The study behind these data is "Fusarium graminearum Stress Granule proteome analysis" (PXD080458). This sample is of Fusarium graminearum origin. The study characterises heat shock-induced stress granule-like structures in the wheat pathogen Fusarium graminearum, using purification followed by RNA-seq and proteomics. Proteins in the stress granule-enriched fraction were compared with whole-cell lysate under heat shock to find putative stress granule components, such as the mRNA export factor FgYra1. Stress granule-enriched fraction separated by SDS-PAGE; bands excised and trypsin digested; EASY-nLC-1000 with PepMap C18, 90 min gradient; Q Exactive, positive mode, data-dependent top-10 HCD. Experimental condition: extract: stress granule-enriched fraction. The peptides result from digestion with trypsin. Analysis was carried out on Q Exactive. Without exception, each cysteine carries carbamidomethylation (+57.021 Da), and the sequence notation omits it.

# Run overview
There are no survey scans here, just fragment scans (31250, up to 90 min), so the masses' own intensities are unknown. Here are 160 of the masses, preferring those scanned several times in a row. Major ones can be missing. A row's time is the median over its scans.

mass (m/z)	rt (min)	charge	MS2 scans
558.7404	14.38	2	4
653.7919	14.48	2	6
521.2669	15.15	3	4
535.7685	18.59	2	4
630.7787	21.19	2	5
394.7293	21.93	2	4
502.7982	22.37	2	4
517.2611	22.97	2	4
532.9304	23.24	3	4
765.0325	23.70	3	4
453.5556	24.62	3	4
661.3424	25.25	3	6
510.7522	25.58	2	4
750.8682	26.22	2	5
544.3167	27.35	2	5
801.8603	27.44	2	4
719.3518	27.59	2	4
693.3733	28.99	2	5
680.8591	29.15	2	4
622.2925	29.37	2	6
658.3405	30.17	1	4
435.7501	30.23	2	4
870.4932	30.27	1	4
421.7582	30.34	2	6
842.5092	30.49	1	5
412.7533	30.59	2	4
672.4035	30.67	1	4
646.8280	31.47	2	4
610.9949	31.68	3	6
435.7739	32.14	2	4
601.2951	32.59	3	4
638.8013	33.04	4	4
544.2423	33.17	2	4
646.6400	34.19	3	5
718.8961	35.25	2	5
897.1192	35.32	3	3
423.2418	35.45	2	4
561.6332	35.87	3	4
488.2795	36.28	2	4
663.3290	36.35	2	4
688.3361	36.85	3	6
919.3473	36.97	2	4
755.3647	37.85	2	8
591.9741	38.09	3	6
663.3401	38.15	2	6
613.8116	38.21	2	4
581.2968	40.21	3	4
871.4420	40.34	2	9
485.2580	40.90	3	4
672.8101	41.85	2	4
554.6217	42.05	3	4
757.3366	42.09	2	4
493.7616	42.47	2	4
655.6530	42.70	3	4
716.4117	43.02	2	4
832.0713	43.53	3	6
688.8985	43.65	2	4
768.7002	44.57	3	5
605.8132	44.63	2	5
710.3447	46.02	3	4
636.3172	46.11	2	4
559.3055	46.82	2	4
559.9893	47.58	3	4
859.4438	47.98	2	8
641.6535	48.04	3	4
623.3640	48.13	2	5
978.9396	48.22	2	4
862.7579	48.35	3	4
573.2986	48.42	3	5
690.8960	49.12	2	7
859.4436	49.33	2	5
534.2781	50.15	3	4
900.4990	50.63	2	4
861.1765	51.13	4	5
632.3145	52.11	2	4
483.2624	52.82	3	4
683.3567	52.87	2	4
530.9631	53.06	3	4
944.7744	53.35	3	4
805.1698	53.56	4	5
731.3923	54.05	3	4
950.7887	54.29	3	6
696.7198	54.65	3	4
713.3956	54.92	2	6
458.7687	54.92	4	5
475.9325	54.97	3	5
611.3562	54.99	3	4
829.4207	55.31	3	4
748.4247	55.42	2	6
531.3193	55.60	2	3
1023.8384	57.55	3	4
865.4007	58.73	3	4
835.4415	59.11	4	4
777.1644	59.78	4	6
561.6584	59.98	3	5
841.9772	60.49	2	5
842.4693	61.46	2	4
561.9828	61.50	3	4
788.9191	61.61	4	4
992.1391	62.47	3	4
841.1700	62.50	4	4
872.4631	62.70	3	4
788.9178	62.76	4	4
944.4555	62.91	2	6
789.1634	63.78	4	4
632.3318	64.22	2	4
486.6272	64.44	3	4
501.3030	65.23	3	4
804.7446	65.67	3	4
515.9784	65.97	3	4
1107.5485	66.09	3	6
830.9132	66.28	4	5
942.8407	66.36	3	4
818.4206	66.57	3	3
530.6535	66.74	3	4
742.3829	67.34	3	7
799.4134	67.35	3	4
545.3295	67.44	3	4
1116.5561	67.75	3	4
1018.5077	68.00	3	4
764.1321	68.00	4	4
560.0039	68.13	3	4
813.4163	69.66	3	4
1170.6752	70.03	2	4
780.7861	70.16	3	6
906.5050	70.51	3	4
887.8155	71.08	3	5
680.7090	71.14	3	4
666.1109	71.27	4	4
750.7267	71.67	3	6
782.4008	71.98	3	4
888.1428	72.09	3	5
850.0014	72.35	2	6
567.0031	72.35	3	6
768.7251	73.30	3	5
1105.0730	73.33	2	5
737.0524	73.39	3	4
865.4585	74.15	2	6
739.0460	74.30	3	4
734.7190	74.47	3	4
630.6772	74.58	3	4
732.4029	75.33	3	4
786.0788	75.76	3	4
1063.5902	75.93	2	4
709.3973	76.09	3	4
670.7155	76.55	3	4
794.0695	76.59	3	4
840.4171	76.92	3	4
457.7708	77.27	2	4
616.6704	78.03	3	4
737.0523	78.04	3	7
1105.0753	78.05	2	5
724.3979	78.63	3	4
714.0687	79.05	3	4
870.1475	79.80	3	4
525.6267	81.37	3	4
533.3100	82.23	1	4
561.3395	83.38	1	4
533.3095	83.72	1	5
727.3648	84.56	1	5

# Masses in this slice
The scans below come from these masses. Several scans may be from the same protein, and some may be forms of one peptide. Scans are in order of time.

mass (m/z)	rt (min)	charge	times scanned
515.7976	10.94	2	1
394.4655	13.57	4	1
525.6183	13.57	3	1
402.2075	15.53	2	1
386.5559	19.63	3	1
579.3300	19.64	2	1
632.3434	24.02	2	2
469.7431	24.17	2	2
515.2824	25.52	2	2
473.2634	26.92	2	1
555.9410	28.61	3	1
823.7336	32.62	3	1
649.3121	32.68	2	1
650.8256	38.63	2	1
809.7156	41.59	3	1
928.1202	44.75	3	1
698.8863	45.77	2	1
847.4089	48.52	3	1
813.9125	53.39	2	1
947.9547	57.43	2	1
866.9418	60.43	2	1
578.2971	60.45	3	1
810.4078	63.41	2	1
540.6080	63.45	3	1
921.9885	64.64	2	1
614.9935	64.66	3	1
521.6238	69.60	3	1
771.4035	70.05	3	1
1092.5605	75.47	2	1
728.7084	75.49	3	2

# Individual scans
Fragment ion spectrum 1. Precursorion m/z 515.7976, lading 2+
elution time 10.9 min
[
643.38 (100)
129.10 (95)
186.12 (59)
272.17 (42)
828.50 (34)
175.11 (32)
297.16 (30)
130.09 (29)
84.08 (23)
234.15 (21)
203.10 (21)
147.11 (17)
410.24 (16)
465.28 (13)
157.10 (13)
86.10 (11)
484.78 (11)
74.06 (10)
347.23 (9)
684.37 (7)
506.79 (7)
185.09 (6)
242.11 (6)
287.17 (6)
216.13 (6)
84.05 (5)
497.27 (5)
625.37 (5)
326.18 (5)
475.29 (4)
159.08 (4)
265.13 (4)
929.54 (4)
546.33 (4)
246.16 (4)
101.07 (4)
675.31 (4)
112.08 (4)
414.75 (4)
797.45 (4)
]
Marked peaks:
ion	m/z
y_1 +K	147.11
y_2 +S	234.15
y_3 +L	347.23
y_4 +Q	475.29
y_5 +A	546.33
y_6 +P	643.38
y_8 +GK	828.50
y_8(2+)	414.75
y_9 +T	929.54
y_9(2+)	465.28
b_2 +TT	203.10
b_7	684.37
b_8 +L	797.45
y_1-H2O	129.10
y_1-NH3	130.09
y_2-H2O	216.13
y_6-H2O	625.37
b_2-H2O	185.09
b_3-H2O	242.11
a_1	74.06
a_2	175.11
precursor-H2O(2+)	506.79
TG internal	159.08
GK internal	186.12
TGK internal	287.17
PAQ internal	297.16
PAQL internal	410.24
PAQLS internal	497.27
immonium Q-NH3	84.05
immonium K-NH3	84.08
immonium L/I	86.10
immonium Q	101.07
Peptide: TTGKPAQLSK [99%]

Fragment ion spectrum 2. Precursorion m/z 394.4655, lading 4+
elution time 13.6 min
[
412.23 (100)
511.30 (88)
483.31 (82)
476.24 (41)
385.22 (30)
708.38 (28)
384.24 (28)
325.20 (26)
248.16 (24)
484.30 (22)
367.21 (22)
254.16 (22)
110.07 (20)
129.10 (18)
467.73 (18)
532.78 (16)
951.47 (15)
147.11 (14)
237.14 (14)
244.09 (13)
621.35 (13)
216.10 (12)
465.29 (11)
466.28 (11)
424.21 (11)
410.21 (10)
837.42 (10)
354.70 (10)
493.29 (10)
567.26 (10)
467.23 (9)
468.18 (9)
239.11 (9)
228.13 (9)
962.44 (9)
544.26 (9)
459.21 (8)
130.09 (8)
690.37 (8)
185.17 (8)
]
Marked peaks:
ion	m/z
y_1 +K	147.11
y_2 +T	248.16
y_3 +H	385.22
y_5 +HV	621.35
y_6 +S	708.38
y_6(2+)	354.70
y_7 +E	837.42
y_8 +N	951.47
y_8(2+)	476.24
y_9(2+) +I	532.78
b_2 +RP	254.16
b_3 +A	325.20
b_4 +S	412.23
b_5 +V	511.30
y_1-H2O	129.10
y_1-NH3	130.09
y_3-H2O	367.21
y_4-H2O	466.28
y_6-H2O	690.37
y_7-H2O(2+)	410.21
y_8-H2O(2+)	467.23
y_8-NH3(2+)	467.73
b_2-NH3	237.14
b_5-H2O	493.29
a_4	384.24
a_5	483.31
NE-CO internal	216.10
IN internal	228.13
HT internal	239.11
NE internal	244.09
immonium H	110.07
Peptide: RPASVINESHVHTK [99%]

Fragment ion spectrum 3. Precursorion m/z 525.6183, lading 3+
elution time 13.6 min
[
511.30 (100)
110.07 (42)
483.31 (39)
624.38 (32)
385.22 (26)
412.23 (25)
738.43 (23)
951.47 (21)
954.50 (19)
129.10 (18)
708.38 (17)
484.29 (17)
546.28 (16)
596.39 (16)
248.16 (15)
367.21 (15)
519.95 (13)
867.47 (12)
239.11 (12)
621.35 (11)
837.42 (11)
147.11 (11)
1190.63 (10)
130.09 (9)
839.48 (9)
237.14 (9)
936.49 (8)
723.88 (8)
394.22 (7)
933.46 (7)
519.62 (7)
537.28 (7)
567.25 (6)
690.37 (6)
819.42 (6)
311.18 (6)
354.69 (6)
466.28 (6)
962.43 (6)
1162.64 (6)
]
Same neutral mass as scan 2, in a different charge state and at about the same time. Recurring here: that scan's y_1, y_2, y_3, y_5, y_6, y_6(2+), y_7 and y_8.
Marked peaks:
ion	m/z
y_1 +K	147.11
y_2 +T	248.16
y_3 +H	385.22
y_4 +V	484.29
y_5 +H	621.35
y_5(2+)	311.18
y_6 +S	708.38
y_6(2+)	354.69
y_7 +E	837.42
y_8 +N	951.47
b_4	412.23
b_5 +V	511.30
b_6 +I	624.38
b_7 +N	738.43
b_8 +E	867.47
b_9 +S	954.50
b_10(2+) +H	546.28
b_11 +V	1190.63
y_1-H2O	129.10
y_1-NH3	130.09
y_3-H2O	367.21
y_4-H2O	466.28
y_6-H2O	690.37
y_7-H2O	819.42
y_8-H2O	933.46
b_2-NH3	237.14
b_4-H2O	394.22
b_9-H2O	936.49
b_10-H2O(2+)	537.28
a_5	483.31
a_6	596.39
a_8	839.48
a_11	1162.64
precursor-H2O(3+)	519.62
precursor-NH3(3+)	519.95
HT internal	239.11
immonium H	110.07
Peptide: RPASVINESHVHTK [99%]

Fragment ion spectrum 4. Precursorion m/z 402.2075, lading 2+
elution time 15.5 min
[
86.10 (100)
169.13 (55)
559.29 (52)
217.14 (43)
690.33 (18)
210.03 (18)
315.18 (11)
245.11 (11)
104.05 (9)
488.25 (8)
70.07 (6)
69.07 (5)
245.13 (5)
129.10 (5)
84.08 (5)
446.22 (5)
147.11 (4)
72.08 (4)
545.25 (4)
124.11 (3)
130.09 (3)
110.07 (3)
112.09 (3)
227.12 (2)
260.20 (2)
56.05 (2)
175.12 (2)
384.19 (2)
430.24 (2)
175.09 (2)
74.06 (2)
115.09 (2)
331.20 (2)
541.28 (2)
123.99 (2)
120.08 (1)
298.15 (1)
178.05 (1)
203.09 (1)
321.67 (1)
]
Marked peaks:
ion	m/z
y_2 +PE	245.11
y_4 +SR	488.25
y_5 +A	559.29
y_6 +M	690.33
b_2 +IM	245.13
y_3-NH3	384.19
y_5-H2O	541.28
a_2	217.14
MA-CO internal	175.09
MA internal	203.09
ASR internal	315.18
MASR internal	446.22
immonium P	70.07
immonium L/I	86.10
immonium M	104.05
immonium R-NH3	112.09
Peptide: IMASRPE [95%]

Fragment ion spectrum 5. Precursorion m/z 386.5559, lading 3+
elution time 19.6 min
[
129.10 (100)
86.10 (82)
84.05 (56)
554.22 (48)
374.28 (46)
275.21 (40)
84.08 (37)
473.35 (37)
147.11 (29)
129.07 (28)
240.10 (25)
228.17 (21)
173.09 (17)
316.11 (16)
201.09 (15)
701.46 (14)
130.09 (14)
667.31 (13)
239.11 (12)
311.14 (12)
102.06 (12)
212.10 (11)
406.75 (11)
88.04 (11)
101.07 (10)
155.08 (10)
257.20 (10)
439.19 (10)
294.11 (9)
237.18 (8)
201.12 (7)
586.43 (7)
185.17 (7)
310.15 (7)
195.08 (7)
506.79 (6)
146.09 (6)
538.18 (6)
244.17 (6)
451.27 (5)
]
Marked peaks:
ion	m/z
y_1 +K	147.11
y_2 +K	275.21
y_3 +V	374.28
y_4 +V	473.35
y_4(2+)	237.18
y_5 +L	586.43
y_6 +D	701.46
y_8(2+) +AE	451.27
y_1-H2O	129.10
y_1-NH3	130.09
y_2-H2O	257.20
y_7-H2O(2+)	406.75
y_9-NH3(2+)	506.79
b_2-H2O	239.11
b_2-NH3	240.10
b_3-H2O	310.15
b_3-NH3	311.14
b_4-H2O	439.19
b_5-H2O	554.22
b_6-H2O	667.31
a_1	101.07
AE-CO internal	173.09
AE internal	201.09
VK internal	228.17
AED internal	316.11
immonium E-H2O	84.05
immonium K-NH3	84.08
immonium L/I	86.10
immonium D	88.04
immonium E	102.06
Peptide: QQAEDLVVKK [99%]

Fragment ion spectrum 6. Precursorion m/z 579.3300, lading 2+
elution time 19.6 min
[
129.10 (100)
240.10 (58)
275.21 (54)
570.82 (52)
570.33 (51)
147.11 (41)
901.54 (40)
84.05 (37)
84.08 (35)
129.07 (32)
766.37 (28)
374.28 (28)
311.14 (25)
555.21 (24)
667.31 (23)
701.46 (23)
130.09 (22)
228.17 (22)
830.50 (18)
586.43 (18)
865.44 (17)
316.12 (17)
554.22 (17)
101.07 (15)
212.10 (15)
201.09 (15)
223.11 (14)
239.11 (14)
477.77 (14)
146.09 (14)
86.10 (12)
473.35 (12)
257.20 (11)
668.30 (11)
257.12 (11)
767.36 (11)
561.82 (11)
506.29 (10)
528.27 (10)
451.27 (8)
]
Same neutral mass as scan 5, at another charge and at about the same time. The peaks in common include that scan's y_1, y_2, y_3, y_4, y_5, y_6 and y_8(2+).
Marked peaks:
ion	m/z
y_1 +K	147.11
y_2 +K	275.21
y_3 +V	374.28
y_4 +V	473.35
y_5 +L	586.43
y_6 +D	701.46
y_7 +E	830.50
y_8 +A	901.54
y_8(2+)	451.27
b_2 +QQ	257.12
y_1-H2O	129.10
y_1-NH3	130.09
y_2-H2O	257.20
b_2-H2O	239.11
b_2-NH3	240.10
b_3-NH3	311.14
b_5-H2O	554.22
b_5-NH3	555.21
b_6-H2O	667.31
b_7-H2O	766.37
b_7-NH3	767.36
b_8-H2O	865.44
a_1	101.07
precursor-H2O(2+)	570.33
precursor-NH3(2+)	570.82
AE internal	201.09
VK internal	228.17
AED internal	316.12
immonium E-H2O	84.05
immonium K-NH3	84.08
immonium L/I	86.10
Peptide: QQAEDLVVKK [99%]

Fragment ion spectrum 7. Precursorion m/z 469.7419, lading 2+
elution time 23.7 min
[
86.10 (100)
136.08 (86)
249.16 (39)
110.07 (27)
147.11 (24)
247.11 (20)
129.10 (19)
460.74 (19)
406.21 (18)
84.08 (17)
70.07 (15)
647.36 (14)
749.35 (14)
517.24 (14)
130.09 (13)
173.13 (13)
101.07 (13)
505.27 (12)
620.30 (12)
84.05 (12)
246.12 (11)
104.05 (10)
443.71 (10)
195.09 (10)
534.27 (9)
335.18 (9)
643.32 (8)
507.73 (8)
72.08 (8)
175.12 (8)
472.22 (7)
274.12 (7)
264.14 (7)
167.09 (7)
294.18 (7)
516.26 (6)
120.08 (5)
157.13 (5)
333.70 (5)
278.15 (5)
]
Marked peaks:
ion	m/z
y_1 +K	147.11
y_2 +M	278.15
y_3 +G	335.18
y_4 +A	406.21
y_5 +Q	534.27
y_6 +L	647.36
y_1-H2O	129.10
y_1-NH3	130.09
y_5-NH3	517.24
b_2-H2O	274.12
b_6-H2O	643.32
a_1	101.07
a_2	264.14
precursor-H2O(2+)	460.74
immonium Q-NH3	84.05
immonium K-NH3	84.08
immonium L/I	86.10
immonium M	104.05
immonium Y	136.08
Peptide: QYLQAGMK [99%]

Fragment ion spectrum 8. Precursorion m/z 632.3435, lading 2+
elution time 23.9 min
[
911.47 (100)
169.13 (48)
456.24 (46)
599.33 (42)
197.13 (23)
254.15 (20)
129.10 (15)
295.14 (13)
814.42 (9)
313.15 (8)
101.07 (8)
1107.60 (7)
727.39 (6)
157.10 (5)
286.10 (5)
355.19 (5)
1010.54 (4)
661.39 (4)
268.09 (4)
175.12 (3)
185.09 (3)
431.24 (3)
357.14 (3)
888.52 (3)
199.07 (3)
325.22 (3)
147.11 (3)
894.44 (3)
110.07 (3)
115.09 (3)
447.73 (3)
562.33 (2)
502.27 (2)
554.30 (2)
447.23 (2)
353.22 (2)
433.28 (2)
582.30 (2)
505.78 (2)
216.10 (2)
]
Marked peaks:
ion	m/z
y_1 +R	175.12
y_4 +GAQ	431.24
y_5 +A	502.27
y_6 +P	599.33
y_7 +Q	727.39
y_8 +S	814.42
y_9 +P	911.47
y_9(2+)	456.24
y_10 +V	1010.54
y_10(2+)	505.78
y_11 +P	1107.60
y_11(2+)	554.30
b_2 +GV	157.10
b_3 +P	254.15
b_4 +V	353.22
y_6-NH3	582.30
y_9-NH3	894.44
y_9-H2O(2+)	447.23
y_9-NH3(2+)	447.73
a_2	129.10
a_4	325.22
VP-CO internal	169.13
PS internal	185.09
VP internal	197.13
SQ internal	216.10
PSQ-H2O internal	295.14
PSQ internal	313.15
immonium Q	101.07
Peptide: GVPVPSQPAGAQR [99%]

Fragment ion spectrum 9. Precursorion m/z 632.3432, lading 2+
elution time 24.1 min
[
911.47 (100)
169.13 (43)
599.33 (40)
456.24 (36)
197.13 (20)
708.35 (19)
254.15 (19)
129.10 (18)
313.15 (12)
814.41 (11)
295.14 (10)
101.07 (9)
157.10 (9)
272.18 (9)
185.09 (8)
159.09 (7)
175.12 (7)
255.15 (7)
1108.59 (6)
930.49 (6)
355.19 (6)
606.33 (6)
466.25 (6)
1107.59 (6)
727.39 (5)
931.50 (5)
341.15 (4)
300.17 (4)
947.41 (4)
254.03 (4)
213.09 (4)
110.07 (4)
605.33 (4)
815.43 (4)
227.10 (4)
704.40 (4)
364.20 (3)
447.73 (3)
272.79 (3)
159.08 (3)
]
Same precursor as scan 8 and at about the same time. The peaks in common include scan 8's b_3, y_1, y_6, y_7, y_8, y_9, y_9(2+) and y_11.
Marked peaks:
ion	m/z
y_1 +R	175.12
y_6	599.33
y_6(2+)	300.17
y_7 +Q	727.39
y_7(2+)	364.20
y_8 +S	814.41
y_9 +P	911.47
y_9(2+)	456.24
y_11 +PV	1107.59
b_2 +GV	157.10
b_3 +P	254.15
y_9-NH3(2+)	447.73
a_2	129.10
VP-CO internal	169.13
PS internal	185.09
VP internal	197.13
PSQ-H2O internal	295.14
PSQ internal	313.15
PVPSQP internal	606.33
immonium Q	101.07
y_11 iso1	1108.59
Peptide: GVPVPSQPAGAQR [99%]

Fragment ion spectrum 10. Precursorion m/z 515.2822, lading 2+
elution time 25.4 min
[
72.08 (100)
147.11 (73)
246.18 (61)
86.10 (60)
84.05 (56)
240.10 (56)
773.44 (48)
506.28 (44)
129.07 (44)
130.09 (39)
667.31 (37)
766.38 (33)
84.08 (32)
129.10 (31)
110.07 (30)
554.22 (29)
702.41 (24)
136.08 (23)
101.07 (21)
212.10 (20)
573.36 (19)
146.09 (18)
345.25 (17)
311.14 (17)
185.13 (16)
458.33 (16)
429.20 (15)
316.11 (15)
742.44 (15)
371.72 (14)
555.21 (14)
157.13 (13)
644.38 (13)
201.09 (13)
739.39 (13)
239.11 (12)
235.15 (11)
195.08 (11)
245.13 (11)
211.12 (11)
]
Relative to scan 6, the neutral mass is about 128.10 Da lighter. The peaks in common include that scan's y_1. Shifted by that mass: scan 6's y_3 to 246.18 (y_2 here), y_4 to 345.25 (y_3 here), y_5 to 458.33 (y_4 here), y_6 to 573.36 (y_5 here), y_7 to 702.41 (y_6 here).
Marked peaks:
ion	m/z
y_1 +K	147.11
y_2 +V	246.18
y_3 +V	345.25
y_4 +L	458.33
y_5 +D	573.36
y_6 +E	702.41
y_7 +A	773.44
y_1-H2O	129.10
y_1-NH3	130.09
b_2-H2O	239.11
b_2-NH3	240.10
b_3-NH3	311.14
b_5-H2O	554.22
b_5-NH3	555.21
b_6-H2O	667.31
b_7-H2O	766.38
a_1	101.07
precursor-H2O(2+)	506.28
AE internal	201.09
AED internal	316.11
AEDL internal	429.20
immonium V	72.08
immonium E-H2O	84.05
immonium K-NH3	84.08
immonium L/I	86.10
Peptide: QQAEDLVVK [99%]

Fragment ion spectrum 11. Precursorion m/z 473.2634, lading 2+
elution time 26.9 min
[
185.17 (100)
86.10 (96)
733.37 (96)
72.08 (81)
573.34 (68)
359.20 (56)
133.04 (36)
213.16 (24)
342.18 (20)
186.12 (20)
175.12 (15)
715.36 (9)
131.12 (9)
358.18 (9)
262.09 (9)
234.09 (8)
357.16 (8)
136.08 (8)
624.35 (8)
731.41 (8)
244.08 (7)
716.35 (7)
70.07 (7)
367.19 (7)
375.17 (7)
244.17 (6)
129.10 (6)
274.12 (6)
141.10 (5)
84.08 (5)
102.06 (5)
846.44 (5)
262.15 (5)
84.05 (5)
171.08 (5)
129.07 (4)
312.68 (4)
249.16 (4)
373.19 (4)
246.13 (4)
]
Marked peaks:
ion	m/z
y_1 +R	175.12
y_2 +S	262.15
y_3 +P	359.20
y_5 +TL	573.34
y_6 +C	733.37
y_6(2+)	367.19
y_7 +L	846.44
b_2 +VL	213.16
b_3 +C	373.19
y_3-NH3	342.18
y_6-H2O	715.36
y_6-NH3	716.35
y_6-H2O(2+)	358.18
a_2	185.17
CT-CO internal	234.09
CT-H2O internal	244.08
LC-CO internal	246.13
CT internal	262.09
LC internal	274.12
LCT-H2O internal	357.16
LCT internal	375.17
immonium P	70.07
immonium V	72.08
immonium L/I	86.10
immonium C(cam)	133.04
Peptide: VLCTLPSR [99%]

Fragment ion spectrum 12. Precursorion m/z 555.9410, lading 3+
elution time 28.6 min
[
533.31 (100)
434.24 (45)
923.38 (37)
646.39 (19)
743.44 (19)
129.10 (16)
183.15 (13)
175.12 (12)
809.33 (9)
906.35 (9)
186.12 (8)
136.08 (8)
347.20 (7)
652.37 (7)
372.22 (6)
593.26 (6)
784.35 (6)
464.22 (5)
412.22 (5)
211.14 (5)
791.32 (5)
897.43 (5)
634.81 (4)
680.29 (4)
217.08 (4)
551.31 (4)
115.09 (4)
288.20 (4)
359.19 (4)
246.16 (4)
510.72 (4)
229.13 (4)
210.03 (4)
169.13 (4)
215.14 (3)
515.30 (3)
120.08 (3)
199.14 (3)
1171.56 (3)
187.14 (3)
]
Marked peaks:
ion	m/z
y_1 +R	175.12
y_2 +A	246.16
y_3 +T	347.20
y_4 +S	434.24
y_5 +V	533.31
y_6 +L	646.39
y_7 +P	743.44
y_7(2+)	372.22
b_2 +GK	186.12
b_4 +YD	464.22
b_5 +E	593.26
b_6 +S	680.29
b_7 +E	809.33
b_8 +N	923.38
b_9(2+) +P	510.72
y_2-NH3	229.13
y_5-H2O	515.30
b_7-H2O	791.32
b_8-NH3	906.35
PL-CO internal	183.15
PL internal	211.14
ES internal	217.08
VSTA internal	359.19
immonium Y	136.08
Peptide: GKYDESENPLVSTAR [98%]

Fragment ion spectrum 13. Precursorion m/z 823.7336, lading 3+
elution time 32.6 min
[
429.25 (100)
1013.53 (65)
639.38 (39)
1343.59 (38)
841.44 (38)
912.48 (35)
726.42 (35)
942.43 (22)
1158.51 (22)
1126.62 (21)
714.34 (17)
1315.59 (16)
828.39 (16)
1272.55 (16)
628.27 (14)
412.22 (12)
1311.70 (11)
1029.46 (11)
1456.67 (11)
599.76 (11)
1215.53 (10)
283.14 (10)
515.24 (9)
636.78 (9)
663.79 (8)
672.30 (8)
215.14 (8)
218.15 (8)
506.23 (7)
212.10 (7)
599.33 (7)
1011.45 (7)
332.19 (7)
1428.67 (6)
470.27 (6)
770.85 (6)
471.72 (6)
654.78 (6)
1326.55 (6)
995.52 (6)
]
Marked peaks:
ion	m/z
y_2 +AK	218.15
y_3 +N	332.19
y_4 +P	429.25
y_6 +PL	639.38
y_7 +S	726.42
y_8 +D	841.44
y_9 +A	912.48
y_10 +T	1013.53
y_11 +L	1126.62
y_12(2+) +A	599.33
y_14 +GG	1311.70
b_4	470.27
b_6 +ED	714.34
b_7 +N	828.39
b_8 +N	942.43
b_8(2+)	471.72
b_9 +S	1029.46
b_9(2+)	515.24
b_10 +E	1158.51
b_11 +G	1215.53
b_12 +G	1272.55
b_12(2+)	636.78
b_13 +A	1343.59
b_13(2+)	672.30
b_14 +L	1456.67
y_4-NH3	412.22
y_10-H2O	995.52
b_9-H2O	1011.45
b_9-H2O(2+)	506.23
b_11-NH3(2+)	599.76
b_12-NH3(2+)	628.27
b_13-NH3	1326.55
b_13-NH3(2+)	663.79
b_15-NH3(2+)	770.85
a_13	1315.59
PN internal	212.10
LT internal	215.14
PNA internal	283.14
Peptide: IRAEEDNNSEGGALTADSPLPNAK [99%]

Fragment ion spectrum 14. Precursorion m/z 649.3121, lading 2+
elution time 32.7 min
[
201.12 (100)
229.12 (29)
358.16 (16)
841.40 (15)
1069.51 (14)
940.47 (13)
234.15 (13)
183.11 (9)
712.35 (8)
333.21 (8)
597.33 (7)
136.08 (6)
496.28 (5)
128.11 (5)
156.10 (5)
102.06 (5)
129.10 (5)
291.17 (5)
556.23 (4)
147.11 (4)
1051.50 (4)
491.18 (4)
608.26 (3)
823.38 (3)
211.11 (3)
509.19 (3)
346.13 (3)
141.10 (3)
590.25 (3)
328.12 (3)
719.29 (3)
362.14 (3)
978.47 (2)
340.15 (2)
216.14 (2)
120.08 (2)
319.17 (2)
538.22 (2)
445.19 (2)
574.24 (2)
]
Marked peaks:
ion	m/z
y_1 +K	147.11
y_2 +S	234.15
y_3 +V	333.21
y_4 +Y	496.28
y_5 +T	597.33
y_6 +D	712.35
y_7 +E	841.40
y_8 +V	940.47
y_9 +E	1069.51
b_2 +DI	229.12
b_3 +E	358.16
y_1-H2O	129.10
y_2-H2O	216.14
y_7-H2O	823.38
y_9-H2O	1051.50
b_2-H2O	211.11
b_3-H2O	340.15
a_2	201.12
EDT-H2O internal	328.12
EDT internal	346.13
immonium E	102.06
immonium Y	136.08
Peptide: DIEVEDTYVSK [99%]

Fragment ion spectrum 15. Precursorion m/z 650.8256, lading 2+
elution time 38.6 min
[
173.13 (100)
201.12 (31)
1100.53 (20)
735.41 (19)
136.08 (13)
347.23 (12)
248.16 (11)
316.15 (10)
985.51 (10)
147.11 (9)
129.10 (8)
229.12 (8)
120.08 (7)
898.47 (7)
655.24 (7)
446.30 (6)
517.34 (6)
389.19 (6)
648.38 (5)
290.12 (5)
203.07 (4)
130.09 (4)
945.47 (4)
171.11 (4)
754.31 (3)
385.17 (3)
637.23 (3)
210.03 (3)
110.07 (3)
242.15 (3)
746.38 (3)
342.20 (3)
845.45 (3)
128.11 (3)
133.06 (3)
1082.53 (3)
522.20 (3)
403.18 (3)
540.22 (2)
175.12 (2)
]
Marked peaks:
ion	m/z
y_1 +K	147.11
y_2 +T	248.16
y_3 +V	347.23
y_4 +V	446.30
y_5 +A	517.34
y_6 +M	648.38
y_7 +S	735.41
y_8 +Y	898.47
y_9 +S	985.51
y_10 +D	1100.53
b_2 +SL	201.12
b_3 +D	316.15
b_4 +S	403.18
y_1-H2O	129.10
y_1-NH3	130.09
y_10-H2O	1082.53
b_4-H2O	385.17
a_2	173.13
AV internal	171.11
DS internal	203.07
LD internal	229.12
SMA internal	290.12
SMAV internal	389.19
immonium Y	136.08
Peptide: SLDSYSMAVVTK [99%]

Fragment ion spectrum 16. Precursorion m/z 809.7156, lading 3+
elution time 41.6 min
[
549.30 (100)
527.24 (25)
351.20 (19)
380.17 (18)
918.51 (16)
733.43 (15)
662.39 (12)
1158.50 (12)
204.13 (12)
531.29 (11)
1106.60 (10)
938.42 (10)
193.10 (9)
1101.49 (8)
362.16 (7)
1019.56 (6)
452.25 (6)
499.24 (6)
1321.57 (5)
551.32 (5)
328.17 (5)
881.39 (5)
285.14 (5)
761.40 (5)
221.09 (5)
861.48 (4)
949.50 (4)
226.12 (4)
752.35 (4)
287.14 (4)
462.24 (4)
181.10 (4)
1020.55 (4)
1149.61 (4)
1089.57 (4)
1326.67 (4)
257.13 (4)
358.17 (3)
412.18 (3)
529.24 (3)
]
Marked peaks:
ion	m/z
y_2 +GK	204.13
y_3 +F	351.20
y_4 +T	452.25
y_5 +P	549.30
y_6 +I	662.39
y_7 +A	733.43
y_8 +Q	861.48
y_9 +G	918.51
y_10 +T	1019.56
y_11 +S	1106.60
y_13 +GY	1326.67
b_3 +NQH	380.17
b_4 +F	527.24
b_6 +PQ	752.35
b_7 +E	881.39
b_8 +G	938.42
b_9 +Y	1101.49
b_10 +G	1158.50
b_11 +Y	1321.57
y_5-H2O	531.29
y_11-NH3	1089.57
b_3-H2O	362.16
a_4	499.24
GY-CO internal	193.10
GY internal	221.09
PQ internal	226.12
GQA internal	257.13
HF internal	285.14
TGQ internal	287.14
TGQA internal	358.17
PQEG internal	412.18
Peptide: NQHFPQEGYGYSTGQAIPTFGK [99%]

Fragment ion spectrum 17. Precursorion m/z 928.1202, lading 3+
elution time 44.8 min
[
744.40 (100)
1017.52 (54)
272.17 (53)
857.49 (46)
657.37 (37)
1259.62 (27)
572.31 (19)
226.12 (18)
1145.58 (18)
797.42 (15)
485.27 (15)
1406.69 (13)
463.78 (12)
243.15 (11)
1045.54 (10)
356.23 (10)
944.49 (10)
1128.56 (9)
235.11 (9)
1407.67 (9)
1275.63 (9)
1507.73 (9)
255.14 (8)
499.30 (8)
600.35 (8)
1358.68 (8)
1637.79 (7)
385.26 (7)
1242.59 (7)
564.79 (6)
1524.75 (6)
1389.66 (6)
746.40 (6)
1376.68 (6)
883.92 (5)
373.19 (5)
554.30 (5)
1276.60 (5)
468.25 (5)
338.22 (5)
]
Marked peaks:
ion	m/z
y_2 +PR	272.17
y_3 +I	385.26
y_4 +N	499.30
y_5 +T	600.35
y_6 +G	657.37
y_7 +S	744.40
y_8 +I	857.49
y_9 +C	1017.52
y_10 +Q	1145.58
y_11 +N	1259.62
y_12 +F	1406.69
y_13 +T	1507.73
b_2 +NK	243.15
b_3 +I	356.23
b_4 +E	485.27
b_5 +S	572.31
b_7 +PQ	797.42
b_8 +F	944.49
b_9 +T	1045.54
b_11 +TE	1275.63
b_12 +T	1376.68
b_14 +FN	1637.79
y_2-NH3	255.14
y_11-NH3	1242.59
y_12-NH3	1389.66
b_2-NH3	226.12
b_3-H2O	338.22
b_4-NH3	468.25
b_5-H2O	554.30
b_10-H2O	1128.56
b_10-H2O(2+)	564.79
b_12-H2O	1358.68
PQF internal	373.19
Peptide: NKIESPQFTTETFNQCISGTNIPR [99%]

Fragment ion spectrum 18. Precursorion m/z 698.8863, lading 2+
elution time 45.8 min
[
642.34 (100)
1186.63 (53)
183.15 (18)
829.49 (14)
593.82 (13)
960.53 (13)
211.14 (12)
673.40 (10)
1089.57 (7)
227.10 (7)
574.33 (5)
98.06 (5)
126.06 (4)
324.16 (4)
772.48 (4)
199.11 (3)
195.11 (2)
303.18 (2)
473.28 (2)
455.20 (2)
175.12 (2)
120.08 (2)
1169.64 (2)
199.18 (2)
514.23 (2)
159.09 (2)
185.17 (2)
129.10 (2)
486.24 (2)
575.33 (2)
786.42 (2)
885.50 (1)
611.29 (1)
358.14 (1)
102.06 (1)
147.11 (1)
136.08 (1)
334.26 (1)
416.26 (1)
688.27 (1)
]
Marked peaks:
ion	m/z
y_1 +R	175.12
y_3 +AG	303.18
y_4 +I	416.26
y_5 +G	473.28
y_6 +T	574.33
y_7 +V	673.40
y_9 +GV	829.49
y_10 +M	960.53
y_11 +E	1089.57
y_12 +P	1186.63
y_12(2+)	593.82
y_13(2+) +P	642.34
b_2 +IP	211.14
a_2	183.15
PP internal	195.11
PE-CO internal	199.11
PE internal	227.10
PPE internal	324.16
PEM internal	358.14
PPEM internal	455.20
PEMGV internal	514.23
PPEMGV internal	611.29
immonium E	102.06
Peptide: IPPEMGVVTGIAGR [99%]

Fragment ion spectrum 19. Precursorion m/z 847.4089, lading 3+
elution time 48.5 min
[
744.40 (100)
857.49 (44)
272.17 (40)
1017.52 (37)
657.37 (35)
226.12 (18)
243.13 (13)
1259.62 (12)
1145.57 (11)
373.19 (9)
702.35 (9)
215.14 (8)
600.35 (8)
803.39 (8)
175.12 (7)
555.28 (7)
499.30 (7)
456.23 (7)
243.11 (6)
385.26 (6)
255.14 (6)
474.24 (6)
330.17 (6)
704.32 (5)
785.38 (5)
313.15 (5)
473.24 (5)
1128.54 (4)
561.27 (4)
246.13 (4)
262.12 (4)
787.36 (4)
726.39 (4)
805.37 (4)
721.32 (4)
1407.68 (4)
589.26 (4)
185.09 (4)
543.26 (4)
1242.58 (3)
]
Against scan 17, the neutral mass is about 242.13 Da lighter. Recurring here: scan 17's y_4, y_5, y_6, y_7, y_8, y_9, y_10 and y_11. Moved by the same mass: scan 17's b_4 to 243.13 (b_2 here), b_5 to 330.17 (b_3 here), b_7 to 555.28 (b_5 here), b_8 to 702.35 (b_6 here), b_9 to 803.39 (b_7 here).
Marked peaks:
ion	m/z
y_1 +R	175.12
y_2 +P	272.17
y_3 +I	385.26
y_4 +N	499.30
y_5 +T	600.35
y_6 +G	657.37
y_7 +S	744.40
y_8 +I	857.49
y_9 +C	1017.52
y_10 +Q	1145.57
y_11 +N	1259.62
b_2 +IE	243.13
b_3 +S	330.17
b_5 +PQ	555.28
b_6 +F	702.35
b_7 +T	803.39
y_2-NH3	255.14
y_7-H2O	726.39
y_10-NH3	1128.54
b_7-H2O	785.38
a_2	215.14
SP internal	185.09
PQ internal	226.12
NQ internal	243.11
FN internal	262.12
SPQ internal	313.15
PQF internal	373.19
PQFT internal	474.24
PQFTTE internal	704.32
Peptide: IESPQFTTETFNQCISGTNIPR [99%]

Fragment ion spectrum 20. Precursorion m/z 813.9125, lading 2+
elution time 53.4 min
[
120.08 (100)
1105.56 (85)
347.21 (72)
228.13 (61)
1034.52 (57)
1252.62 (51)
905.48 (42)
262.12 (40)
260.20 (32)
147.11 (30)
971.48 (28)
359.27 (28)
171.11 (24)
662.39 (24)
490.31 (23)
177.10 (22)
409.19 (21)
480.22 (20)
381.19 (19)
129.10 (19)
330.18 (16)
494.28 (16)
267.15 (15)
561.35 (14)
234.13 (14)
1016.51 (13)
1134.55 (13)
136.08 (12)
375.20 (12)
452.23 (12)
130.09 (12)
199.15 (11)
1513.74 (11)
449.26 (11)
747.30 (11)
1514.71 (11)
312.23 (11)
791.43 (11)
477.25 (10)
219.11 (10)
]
Marked peaks:
ion	m/z
y_1 +K	147.11
y_2 +I	260.20
y_3 +V	359.27
y_4 +M	490.31
y_5 +A	561.35
y_6 +T	662.39
y_7 +E	791.43
y_8 +N	905.48
y_9 +E	1034.52
y_10 +A	1105.56
y_11 +F	1252.62
y_14 +GGF	1513.74
b_2 +IG	171.11
b_3 +G	228.13
b_4 +F	375.20
y_1-H2O	129.10
y_1-NH3	130.09
y_9-H2O	1016.51
a_4	347.21
FA internal	219.11
GGF internal	262.12
GGFF internal	409.19
immonium F	120.08
Peptide: IGGFFAENETAMVIK [99%]

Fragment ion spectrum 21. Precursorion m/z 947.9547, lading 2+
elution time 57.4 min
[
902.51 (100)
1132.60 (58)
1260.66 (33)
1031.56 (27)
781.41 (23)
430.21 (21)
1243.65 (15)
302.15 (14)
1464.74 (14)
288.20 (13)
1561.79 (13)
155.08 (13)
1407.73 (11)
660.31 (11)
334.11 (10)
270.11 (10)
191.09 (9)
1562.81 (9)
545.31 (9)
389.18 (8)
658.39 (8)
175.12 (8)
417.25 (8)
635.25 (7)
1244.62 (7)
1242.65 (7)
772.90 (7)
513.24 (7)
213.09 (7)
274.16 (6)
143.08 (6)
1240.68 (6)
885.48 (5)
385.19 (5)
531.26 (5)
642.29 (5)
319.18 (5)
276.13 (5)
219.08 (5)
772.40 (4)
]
Marked peaks:
ion	m/z
y_1 +R	175.12
y_2 +L	288.20
y_3 +E	417.25
y_4 +Q	545.31
y_5 +L	658.39
y_7 +PF	902.51
y_8 +E	1031.56
y_9 +T	1132.60
y_10 +Q	1260.66
y_11 +F	1407.73
y_12 +G	1464.74
y_13 +P	1561.79
y_13(2+)	781.41
b_2 +SM	219.08
b_3 +D	334.11
b_6 +PGF	635.25
y_7-NH3	885.48
y_10-H2O	1242.65
y_10-NH3	1243.65
y_13-H2O(2+)	772.40
y_13-NH3(2+)	772.90
a_2	191.09
PG internal	155.08
DP internal	213.09
DPG internal	270.11
FQ internal	276.13
PGF internal	302.15
PGFQ internal	430.21
PGFQT internal	531.26
PGFQTE internal	660.31
Peptide: SMDPGFQTEPFLQELR [99%]

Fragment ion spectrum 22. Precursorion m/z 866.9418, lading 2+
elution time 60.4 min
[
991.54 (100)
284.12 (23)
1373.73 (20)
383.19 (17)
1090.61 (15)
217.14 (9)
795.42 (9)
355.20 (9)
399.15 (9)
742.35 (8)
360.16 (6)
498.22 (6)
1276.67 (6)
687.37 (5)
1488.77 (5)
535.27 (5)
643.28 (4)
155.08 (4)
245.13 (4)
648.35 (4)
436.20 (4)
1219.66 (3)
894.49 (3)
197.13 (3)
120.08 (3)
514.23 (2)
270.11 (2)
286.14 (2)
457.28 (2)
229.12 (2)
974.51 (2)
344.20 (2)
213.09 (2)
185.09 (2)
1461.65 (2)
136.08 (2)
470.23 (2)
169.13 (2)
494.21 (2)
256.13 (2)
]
Marked peaks:
ion	m/z
y_3 +TCR	436.20
y_4 +V	535.27
y_5 +I	648.35
y_6 +F	795.42
y_7 +V	894.49
y_8 +P	991.54
y_9 +V	1090.61
y_10 +E	1219.66
y_11 +G	1276.67
y_12 +P	1373.73
y_12(2+)	687.37
y_13 +D	1488.77
b_2 +ML	245.13
b_3 +D	360.16
b_5 +PG	514.23
b_6 +E	643.28
b_7 +V	742.35
y_8-NH3	974.51
a_2	217.14
PG internal	155.08
VP-CO internal	169.13
DP-CO internal	185.09
VP internal	197.13
DP internal	213.09
LD internal	229.12
DPG internal	270.11
PGE internal	284.12
GEV internal	286.14
PVF internal	344.20
LDPG internal	383.19
DPGE internal	399.15
PVFI internal	457.28
immonium F	120.08
Peptide: MLDPGEVPVFIVTCR [99%]

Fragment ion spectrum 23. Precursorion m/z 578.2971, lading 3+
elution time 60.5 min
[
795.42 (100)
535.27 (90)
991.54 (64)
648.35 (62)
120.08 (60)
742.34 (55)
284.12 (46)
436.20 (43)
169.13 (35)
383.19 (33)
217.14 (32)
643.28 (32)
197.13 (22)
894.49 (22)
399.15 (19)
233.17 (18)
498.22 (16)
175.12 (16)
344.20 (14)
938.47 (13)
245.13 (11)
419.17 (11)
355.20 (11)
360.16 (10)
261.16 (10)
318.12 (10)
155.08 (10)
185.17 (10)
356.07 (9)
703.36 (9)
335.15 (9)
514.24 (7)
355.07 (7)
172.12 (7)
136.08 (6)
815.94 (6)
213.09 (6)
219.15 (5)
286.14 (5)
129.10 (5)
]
The same neutral mass as scan 22, in a different charge state and at about the same time. Recurring here: scan 22's b_6, b_7, y_3, y_4, y_5, y_6, y_7 and y_8.
Marked peaks:
ion	m/z
y_1 +R	175.12
y_2 +C	335.15
y_3 +T	436.20
y_4 +V	535.27
y_5 +I	648.35
y_6 +F	795.42
y_7 +V	894.49
y_8 +P	991.54
b_2 +ML	245.13
b_3 +D	360.16
b_5 +PG	514.24
b_6 +E	643.28
b_7 +V	742.34
b_9 +PV	938.47
y_2-NH3	318.12
y_3-NH3	419.17
a_2	217.14
PG internal	155.08
VP-CO internal	169.13
VP internal	197.13
DP internal	213.09
FI-CO internal	233.17
FI internal	261.16
PGE internal	284.12
GEV internal	286.14
PVF internal	344.20
LDPG internal	383.19
DPGE internal	399.15
immonium F	120.08
Peptide: MLDPGEVPVFIVTCR [99%]

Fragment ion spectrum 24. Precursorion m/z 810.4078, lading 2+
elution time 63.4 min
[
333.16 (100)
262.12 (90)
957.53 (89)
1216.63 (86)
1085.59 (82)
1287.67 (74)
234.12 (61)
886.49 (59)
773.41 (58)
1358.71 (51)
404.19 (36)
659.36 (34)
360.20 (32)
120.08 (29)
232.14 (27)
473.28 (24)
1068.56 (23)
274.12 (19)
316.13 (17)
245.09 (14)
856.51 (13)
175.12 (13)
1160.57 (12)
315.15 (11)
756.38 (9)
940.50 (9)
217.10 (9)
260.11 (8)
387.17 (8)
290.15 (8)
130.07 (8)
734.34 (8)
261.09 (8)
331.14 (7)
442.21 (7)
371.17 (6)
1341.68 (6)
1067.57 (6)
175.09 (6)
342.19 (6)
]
Marked peaks:
ion	m/z
y_1 +R	175.12
y_2 +G	232.14
y_3 +Q	360.20
y_4 +L	473.28
y_5 +W	659.36
y_6 +N	773.41
y_7 +L	886.49
y_8 +A	957.53
y_9 +Q	1085.59
y_10 +M	1216.63
y_11 +A	1287.67
y_12 +A	1358.71
b_2 +NF	262.12
b_3 +A	333.16
b_4 +A	404.19
b_7 +MQA	734.34
y_3-H2O	342.19
y_6-NH3	756.38
y_8-NH3	940.50
y_9-NH3	1068.56
y_12-NH3	1341.68
b_2-NH3	245.09
b_3-H2O	315.15
b_3-NH3	316.13
b_4-NH3	387.17
a_2	234.12
MQ internal	260.11
FAA internal	290.15
AMQ internal	331.14
immonium F	120.08
Peptide: NFAAMQALNWLQGR [99%]

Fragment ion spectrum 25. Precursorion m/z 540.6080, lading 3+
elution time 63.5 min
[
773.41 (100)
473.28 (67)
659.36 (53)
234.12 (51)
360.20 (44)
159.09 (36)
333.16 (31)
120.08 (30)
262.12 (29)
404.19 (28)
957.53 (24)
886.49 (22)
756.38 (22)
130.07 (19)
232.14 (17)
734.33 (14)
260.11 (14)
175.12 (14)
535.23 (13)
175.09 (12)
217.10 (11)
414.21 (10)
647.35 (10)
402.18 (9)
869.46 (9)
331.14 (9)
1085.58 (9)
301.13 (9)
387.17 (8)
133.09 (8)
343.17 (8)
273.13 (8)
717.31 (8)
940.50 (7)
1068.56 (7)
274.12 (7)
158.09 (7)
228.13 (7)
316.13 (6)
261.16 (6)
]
Same neutral mass as scan 24, at another charge and at about the same time. Recurring here: scan 24's y_2, y_3, y_4, y_5, y_6, y_7, y_8 and y_9.
Marked peaks:
ion	m/z
y_1 +R	175.12
y_2 +G	232.14
y_3 +Q	360.20
y_4 +L	473.28
y_5 +W	659.36
y_6 +N	773.41
y_7 +L	886.49
y_8 +A	957.53
y_9 +Q	1085.58
b_2 +NF	262.12
b_3 +A	333.16
b_4 +A	404.19
b_5 +M	535.23
b_7 +QA	734.33
y_1-NH3	158.09
y_3-NH3	343.17
y_6-NH3	756.38
y_7-NH3	869.46
y_8-NH3	940.50
y_9-NH3	1068.56
b_3-NH3	316.13
b_4-NH3	387.17
b_7-NH3	717.31
a_2	234.12
LN internal	228.13
MQ internal	260.11
NW-CO internal	273.13
NW internal	301.13
AMQ internal	331.14
AAMQ internal	402.18
LNW internal	414.21
immonium F	120.08
immonium W	159.09
Peptide: NFAAMQALNWLQGR [99%]

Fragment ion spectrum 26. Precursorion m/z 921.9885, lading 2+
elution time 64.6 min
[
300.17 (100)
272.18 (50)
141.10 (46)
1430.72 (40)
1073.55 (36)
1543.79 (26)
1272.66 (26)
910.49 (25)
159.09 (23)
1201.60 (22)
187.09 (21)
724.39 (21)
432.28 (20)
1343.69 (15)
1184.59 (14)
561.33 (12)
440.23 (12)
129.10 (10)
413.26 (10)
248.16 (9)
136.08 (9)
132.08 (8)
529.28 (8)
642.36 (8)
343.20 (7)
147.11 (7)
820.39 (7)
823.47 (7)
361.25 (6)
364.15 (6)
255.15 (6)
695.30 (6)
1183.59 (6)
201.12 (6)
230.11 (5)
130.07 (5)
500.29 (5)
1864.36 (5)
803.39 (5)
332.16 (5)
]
Marked peaks:
ion	m/z
y_1 +K	147.11
y_2 +T	248.16
y_3 +L	361.25
y_4 +A	432.28
y_5 +E	561.33
y_6 +Y	724.39
y_8 +SV	910.49
y_9 +Y	1073.55
y_10 +Q	1201.60
y_11 +A	1272.66
y_12 +A	1343.69
y_13 +S	1430.72
y_14 +L	1543.79
b_2 +LW	300.17
b_3 +L	413.26
b_4 +S	500.29
b_6 +AA	642.36
y_1-H2O	129.10
y_10-H2O	1183.59
y_10-NH3	1184.59
a_2	272.18
LS internal	201.12
SAA internal	230.11
LSAA internal	343.20
YEA internal	364.15
immonium Y	136.08
immonium W	159.09
Peptide: LWLSAAQYSVYEALTK [99%]

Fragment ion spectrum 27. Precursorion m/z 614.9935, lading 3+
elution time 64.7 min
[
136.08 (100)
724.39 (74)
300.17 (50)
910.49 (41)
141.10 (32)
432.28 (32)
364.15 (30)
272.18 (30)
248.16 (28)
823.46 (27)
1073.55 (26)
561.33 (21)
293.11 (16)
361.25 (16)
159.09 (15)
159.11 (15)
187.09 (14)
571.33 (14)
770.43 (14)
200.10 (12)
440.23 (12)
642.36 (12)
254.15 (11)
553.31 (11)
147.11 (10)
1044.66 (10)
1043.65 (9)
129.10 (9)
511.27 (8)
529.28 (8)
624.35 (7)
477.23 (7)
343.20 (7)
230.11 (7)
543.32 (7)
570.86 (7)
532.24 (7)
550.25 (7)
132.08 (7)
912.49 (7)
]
Same neutral mass as scan 26, in a different charge state and at about the same time. The peaks in common include that scan's y_1, y_2, y_3, y_4, y_5, y_6, y_8 and y_9.
Marked peaks:
ion	m/z
y_1 +K	147.11
y_2 +T	248.16
y_3 +L	361.25
y_4 +A	432.28
y_5 +E	561.33
y_6 +Y	724.39
y_7 +V	823.46
y_8 +S	910.49
y_9 +Y	1073.55
b_2 +LW	300.17
b_5 +LSA	571.33
b_6 +A	642.36
b_7 +Q	770.43
y_1-H2O	129.10
y_5-H2O	543.32
b_5-H2O	553.31
b_6-H2O	624.35
a_2	272.18
AQ internal	200.10
SAA internal	230.11
YE internal	293.11
LSAA internal	343.20
YEA internal	364.15
YEAL internal	477.23
immonium Y	136.08
immonium W	159.09
Peptide: LWLSAAQYSVYEALTK [99%]

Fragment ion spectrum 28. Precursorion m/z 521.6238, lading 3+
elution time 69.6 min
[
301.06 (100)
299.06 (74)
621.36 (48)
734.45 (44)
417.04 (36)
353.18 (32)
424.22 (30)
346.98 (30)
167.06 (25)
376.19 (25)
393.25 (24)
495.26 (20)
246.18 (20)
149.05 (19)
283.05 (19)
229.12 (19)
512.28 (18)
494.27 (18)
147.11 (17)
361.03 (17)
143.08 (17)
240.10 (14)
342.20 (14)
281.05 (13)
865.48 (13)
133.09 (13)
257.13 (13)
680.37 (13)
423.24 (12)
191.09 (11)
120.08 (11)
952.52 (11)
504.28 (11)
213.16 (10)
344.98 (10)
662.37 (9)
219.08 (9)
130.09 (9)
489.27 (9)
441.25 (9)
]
Marked peaks:
ion	m/z
y_1 +K	147.11
y_2 +V	246.18
y_3 +F	393.25
y_5 +VE	621.36
y_6 +L	734.45
y_7 +M	865.48
y_8 +S	952.52
b_2 +QQ	257.13
b_4 +LA	441.25
b_5 +A	512.28
y_1-NH3	130.09
y_4-H2O	504.28
b_2-NH3	240.10
b_3-NH3	353.18
b_4-H2O	423.24
b_4-NH3	424.22
b_5-H2O	494.27
b_5-NH3	495.26
b_7-H2O	680.37
AA internal	143.08
SM-CO internal	191.09
LV internal	213.16
SM internal	219.08
VE internal	229.12
LVE internal	342.20
VEF internal	376.19
LVEF internal	489.27
immonium F	120.08
Peptide: QQLAAVSMLVEFVK [99%]

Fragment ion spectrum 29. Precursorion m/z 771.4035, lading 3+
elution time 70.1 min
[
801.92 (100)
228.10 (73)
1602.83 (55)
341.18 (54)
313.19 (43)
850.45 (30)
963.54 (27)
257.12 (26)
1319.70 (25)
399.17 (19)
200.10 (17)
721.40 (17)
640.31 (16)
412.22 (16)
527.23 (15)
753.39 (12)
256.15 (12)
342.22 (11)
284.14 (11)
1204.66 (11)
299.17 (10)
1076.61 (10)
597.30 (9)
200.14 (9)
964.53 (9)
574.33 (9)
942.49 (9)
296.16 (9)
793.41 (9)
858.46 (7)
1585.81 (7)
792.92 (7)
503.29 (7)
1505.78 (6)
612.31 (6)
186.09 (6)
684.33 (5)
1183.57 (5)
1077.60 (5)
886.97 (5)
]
Marked peaks:
ion	m/z
y_4	503.29
y_5 +A	574.33
y_6 +F	721.40
y_7 +E	850.45
y_8 +I	963.54
y_9 +L	1076.61
y_10 +Q	1204.66
y_11 +D	1319.70
y_12 +W	1505.78
y_12(2+)	753.39
y_13 +P	1602.83
y_13(2+)	801.92
y_14(2+) +I	858.46
y_15(2+) +G	886.97
b_2 +[+42.0106]-AN	228.10
b_3 +I	341.18
b_4 +A	412.22
b_6 +QG	597.30
y_13-NH3	1585.81
y_13-H2O(2+)	792.92
y_13-NH3(2+)	793.41
y_16-NH3(2+)	942.49
a_2	200.10
a_3	313.19
QG internal	186.09
PW-CO internal	256.15
AQG internal	257.12
PW internal	284.14
NIA internal	299.17
PWD internal	399.17
PWDQ internal	527.23
PWDQL internal	640.31
Peptide: [+42.0106]-ANIAQGIPWDQLIEFANNKK [99%]

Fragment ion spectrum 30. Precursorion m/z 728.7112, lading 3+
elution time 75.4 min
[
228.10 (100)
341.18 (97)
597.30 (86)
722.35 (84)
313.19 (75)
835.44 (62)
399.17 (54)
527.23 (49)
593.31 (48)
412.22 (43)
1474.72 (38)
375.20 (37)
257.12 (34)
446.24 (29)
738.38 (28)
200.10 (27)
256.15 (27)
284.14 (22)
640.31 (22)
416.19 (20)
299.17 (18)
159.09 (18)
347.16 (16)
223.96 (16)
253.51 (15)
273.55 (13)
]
Compared with scan 29, this peptide measures about 128.08 Da lighter. The peaks in common include that scan's b_2, b_3, b_4 and b_6. Shifted by that mass: scan 29's y_13 to 1474.72 (y_12 here).
Marked peaks:
ion	m/z
y_3 +NNK	375.20
y_4 +A	446.24
y_5 +F	593.31
y_6 +E	722.35
y_7 +I	835.44
y_12	1474.72
b_2 +[+42.0106]-AN	228.10
b_3 +I	341.18
b_4 +A	412.22
b_6 +QG	597.30
a_2	200.10
a_3	313.19
PW-CO internal	256.15
AQG internal	257.12
PW internal	284.14
NIA internal	299.17
PWD internal	399.17
PWDQ internal	527.23
PWDQL internal	640.31
immonium W	159.09
Peptide: [+42.0106]-ANIAQGIPWDQLIEFANNK [99%]

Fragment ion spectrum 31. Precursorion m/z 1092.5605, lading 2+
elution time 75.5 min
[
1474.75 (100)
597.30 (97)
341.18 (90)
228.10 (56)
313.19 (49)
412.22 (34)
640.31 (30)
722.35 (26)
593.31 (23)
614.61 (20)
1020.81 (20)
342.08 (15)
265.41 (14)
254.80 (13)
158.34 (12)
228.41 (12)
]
Same neutral mass as scan 30, at another charge and at about the same time. Shared peaks include scan 30's b_2, b_3, b_4, b_6, y_5, y_6 and y_12.
Marked peaks:
ion	m/z
y_5	593.31
y_6 +E	722.35
y_12	1474.75
b_2 +[+42.0106]-AN	228.10
b_3 +I	341.18
b_4 +A	412.22
b_6 +QG	597.30
a_3	313.19
PWDQL internal	640.31
Peptide: [+42.0106]-ANIAQGIPWDQLIEFANNK [90%]

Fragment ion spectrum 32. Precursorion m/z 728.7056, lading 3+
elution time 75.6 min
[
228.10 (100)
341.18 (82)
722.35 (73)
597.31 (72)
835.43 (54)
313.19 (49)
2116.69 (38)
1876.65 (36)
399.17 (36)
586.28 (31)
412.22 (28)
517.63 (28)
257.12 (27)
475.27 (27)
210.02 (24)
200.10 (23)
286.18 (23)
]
Same neutral mass as scan 31, at another charge and at about the same time. The peaks in common include that scan's b_2, b_3, b_4 and y_6.
Marked peaks:
ion	m/z
y_6	722.35
y_7 +I	835.43
b_2 +[+42.0106]-AN	228.10
b_3 +I	341.18
b_4 +A	412.22
a_2	200.10
a_3	313.19
AQG internal	257.12
PWD internal	399.17
Peptide: [+42.0106]-ANIAQGIPWDQLIEFANNK [90%]

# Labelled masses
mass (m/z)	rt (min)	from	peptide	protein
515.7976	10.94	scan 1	TTGKPAQLSK	rRNA-processing protein EFG1 (A0A4U9ET81)
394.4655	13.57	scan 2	RPASVINESHVHTK	rRNA-processing protein EFG1 (A0A4U9ET81)
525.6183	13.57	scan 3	RPASVINESHVHTK	rRNA-processing protein EFG1 (A0A4U9ET81)
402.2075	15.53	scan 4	IMASRPE	rRNA-processing protein EFG1 (A0A4U9ET81)
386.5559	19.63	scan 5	QQAEDLVVKK	rRNA-processing protein EFG1 (A0A4U9ET81)
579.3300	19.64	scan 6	QQAEDLVVKK	rRNA-processing protein EFG1 (A0A4U9ET81)
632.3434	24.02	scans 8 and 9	GVPVPSQPAGAQR	rRNA-processing protein EFG1 (A0A4U9ET81)
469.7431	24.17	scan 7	QYLQAGMK	Mitochondrial import inner membrane translocase subunit TIM44 (A0A2H3H3K8)
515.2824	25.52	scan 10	QQAEDLVVK	rRNA-processing protein EFG1 (A0A4U9ET81)
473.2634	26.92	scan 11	VLCTLPSR	rRNA-processing protein EFG1 (A0A4U9ET81)
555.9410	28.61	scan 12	GKYDESENPLVSTAR	Mitochondrial import inner membrane translocase subunit TIM44 (A0A2H3H3K8)
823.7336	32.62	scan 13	IRAEEDNNSEGGALTADSPLPNAK	rRNA-processing protein EFG1 (A0A4U9ET81)
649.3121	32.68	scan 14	DIEVEDTYVSK	rRNA-processing protein EFG1 (A0A4U9ET81)
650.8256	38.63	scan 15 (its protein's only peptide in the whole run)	SLDSYSMAVVTK	Proteasome subunit beta (A0A2H3FTW2) (rests on one peptide)
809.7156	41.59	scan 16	NQHFPQEGYGYSTGQAIPTFGK	rRNA-processing protein EFG1 (A0A4U9ET81)
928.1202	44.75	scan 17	NKIESPQFTTETFNQCISGTNIPR	rRNA-processing protein EFG1 (A0A4U9ET81)
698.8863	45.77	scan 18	IPPEMGVVTGIAGR	rRNA-processing protein EFG1 (A0A4U9ET81)
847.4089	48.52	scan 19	IESPQFTTETFNQCISGTNIPR	rRNA-processing protein EFG1 (A0A4U9ET81)
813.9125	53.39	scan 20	IGGFFAENETAMVIK	Mitochondrial import inner membrane translocase subunit TIM44 (A0A2H3H3K8)
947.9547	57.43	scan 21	SMDPGFQTEPFLQELR	Mitochondrial import inner membrane translocase subunit TIM44 (A0A2H3H3K8)
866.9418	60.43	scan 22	MLDPGEVPVFIVTCR	Mitochondrial import inner membrane translocase subunit TIM44 (A0A2H3H3K8)
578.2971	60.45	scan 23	MLDPGEVPVFIVTCR	Mitochondrial import inner membrane translocase subunit TIM44 (A0A2H3H3K8)
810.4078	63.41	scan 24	NFAAMQALNWLQGR	rRNA-processing protein EFG1 (A0A4U9ET81)
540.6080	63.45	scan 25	NFAAMQALNWLQGR	rRNA-processing protein EFG1 (A0A4U9ET81)
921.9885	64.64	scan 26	LWLSAAQYSVYEALTK	Mitochondrial import inner membrane translocase subunit TIM44 (A0A2H3H3K8)
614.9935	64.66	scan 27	LWLSAAQYSVYEALTK	Mitochondrial import inner membrane translocase subunit TIM44 (A0A2H3H3K8)
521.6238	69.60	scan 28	QQLAAVSMLVEFVK	rRNA-processing protein EFG1 (A0A4U9ET81)
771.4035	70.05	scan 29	[+42.0106]-ANIAQGIPWDQLIEFANNKK	rRNA-processing protein EFG1 (A0A4U9ET81)
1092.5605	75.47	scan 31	[+42.0106]-ANIAQGIPWDQLIEFANNK	rRNA-processing protein EFG1 (A0A4U9ET81)
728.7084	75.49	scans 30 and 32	[+42.0106]-ANIAQGIPWDQLIEFANNK	rRNA-processing protein EFG1 (A0A4U9ET81)

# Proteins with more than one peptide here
- Scans 1, 2, 3, 4, 5, 6, 8, 9, 10, 11, 13, 14, 16, 17, 18, 19, 24, 25, 28, 29, 30, 31 and 32: 17 peptides of rRNA-processing protein EFG1 (MDCFG202_LOCUS457160, A0A4U9ET81, Gibberella zeae). These scans cover residues 369-388, 393-427, 435-458, 461-490, 496-509, 519-569, 614-637 and 656-662 of its 662 residues.
- Scans 7, 12, 20, 21, 22, 23, 26 and 27: 6 peptides of Mitochondrial import inner membrane translocase subunit TIM44 (MDCFG202_LOCUS108222, A0A2H3H3K8, Gibberella zeae). These scans cover residues 365-379, 385-399, 403-418, 439-462 and 480-494 of its 554 residues.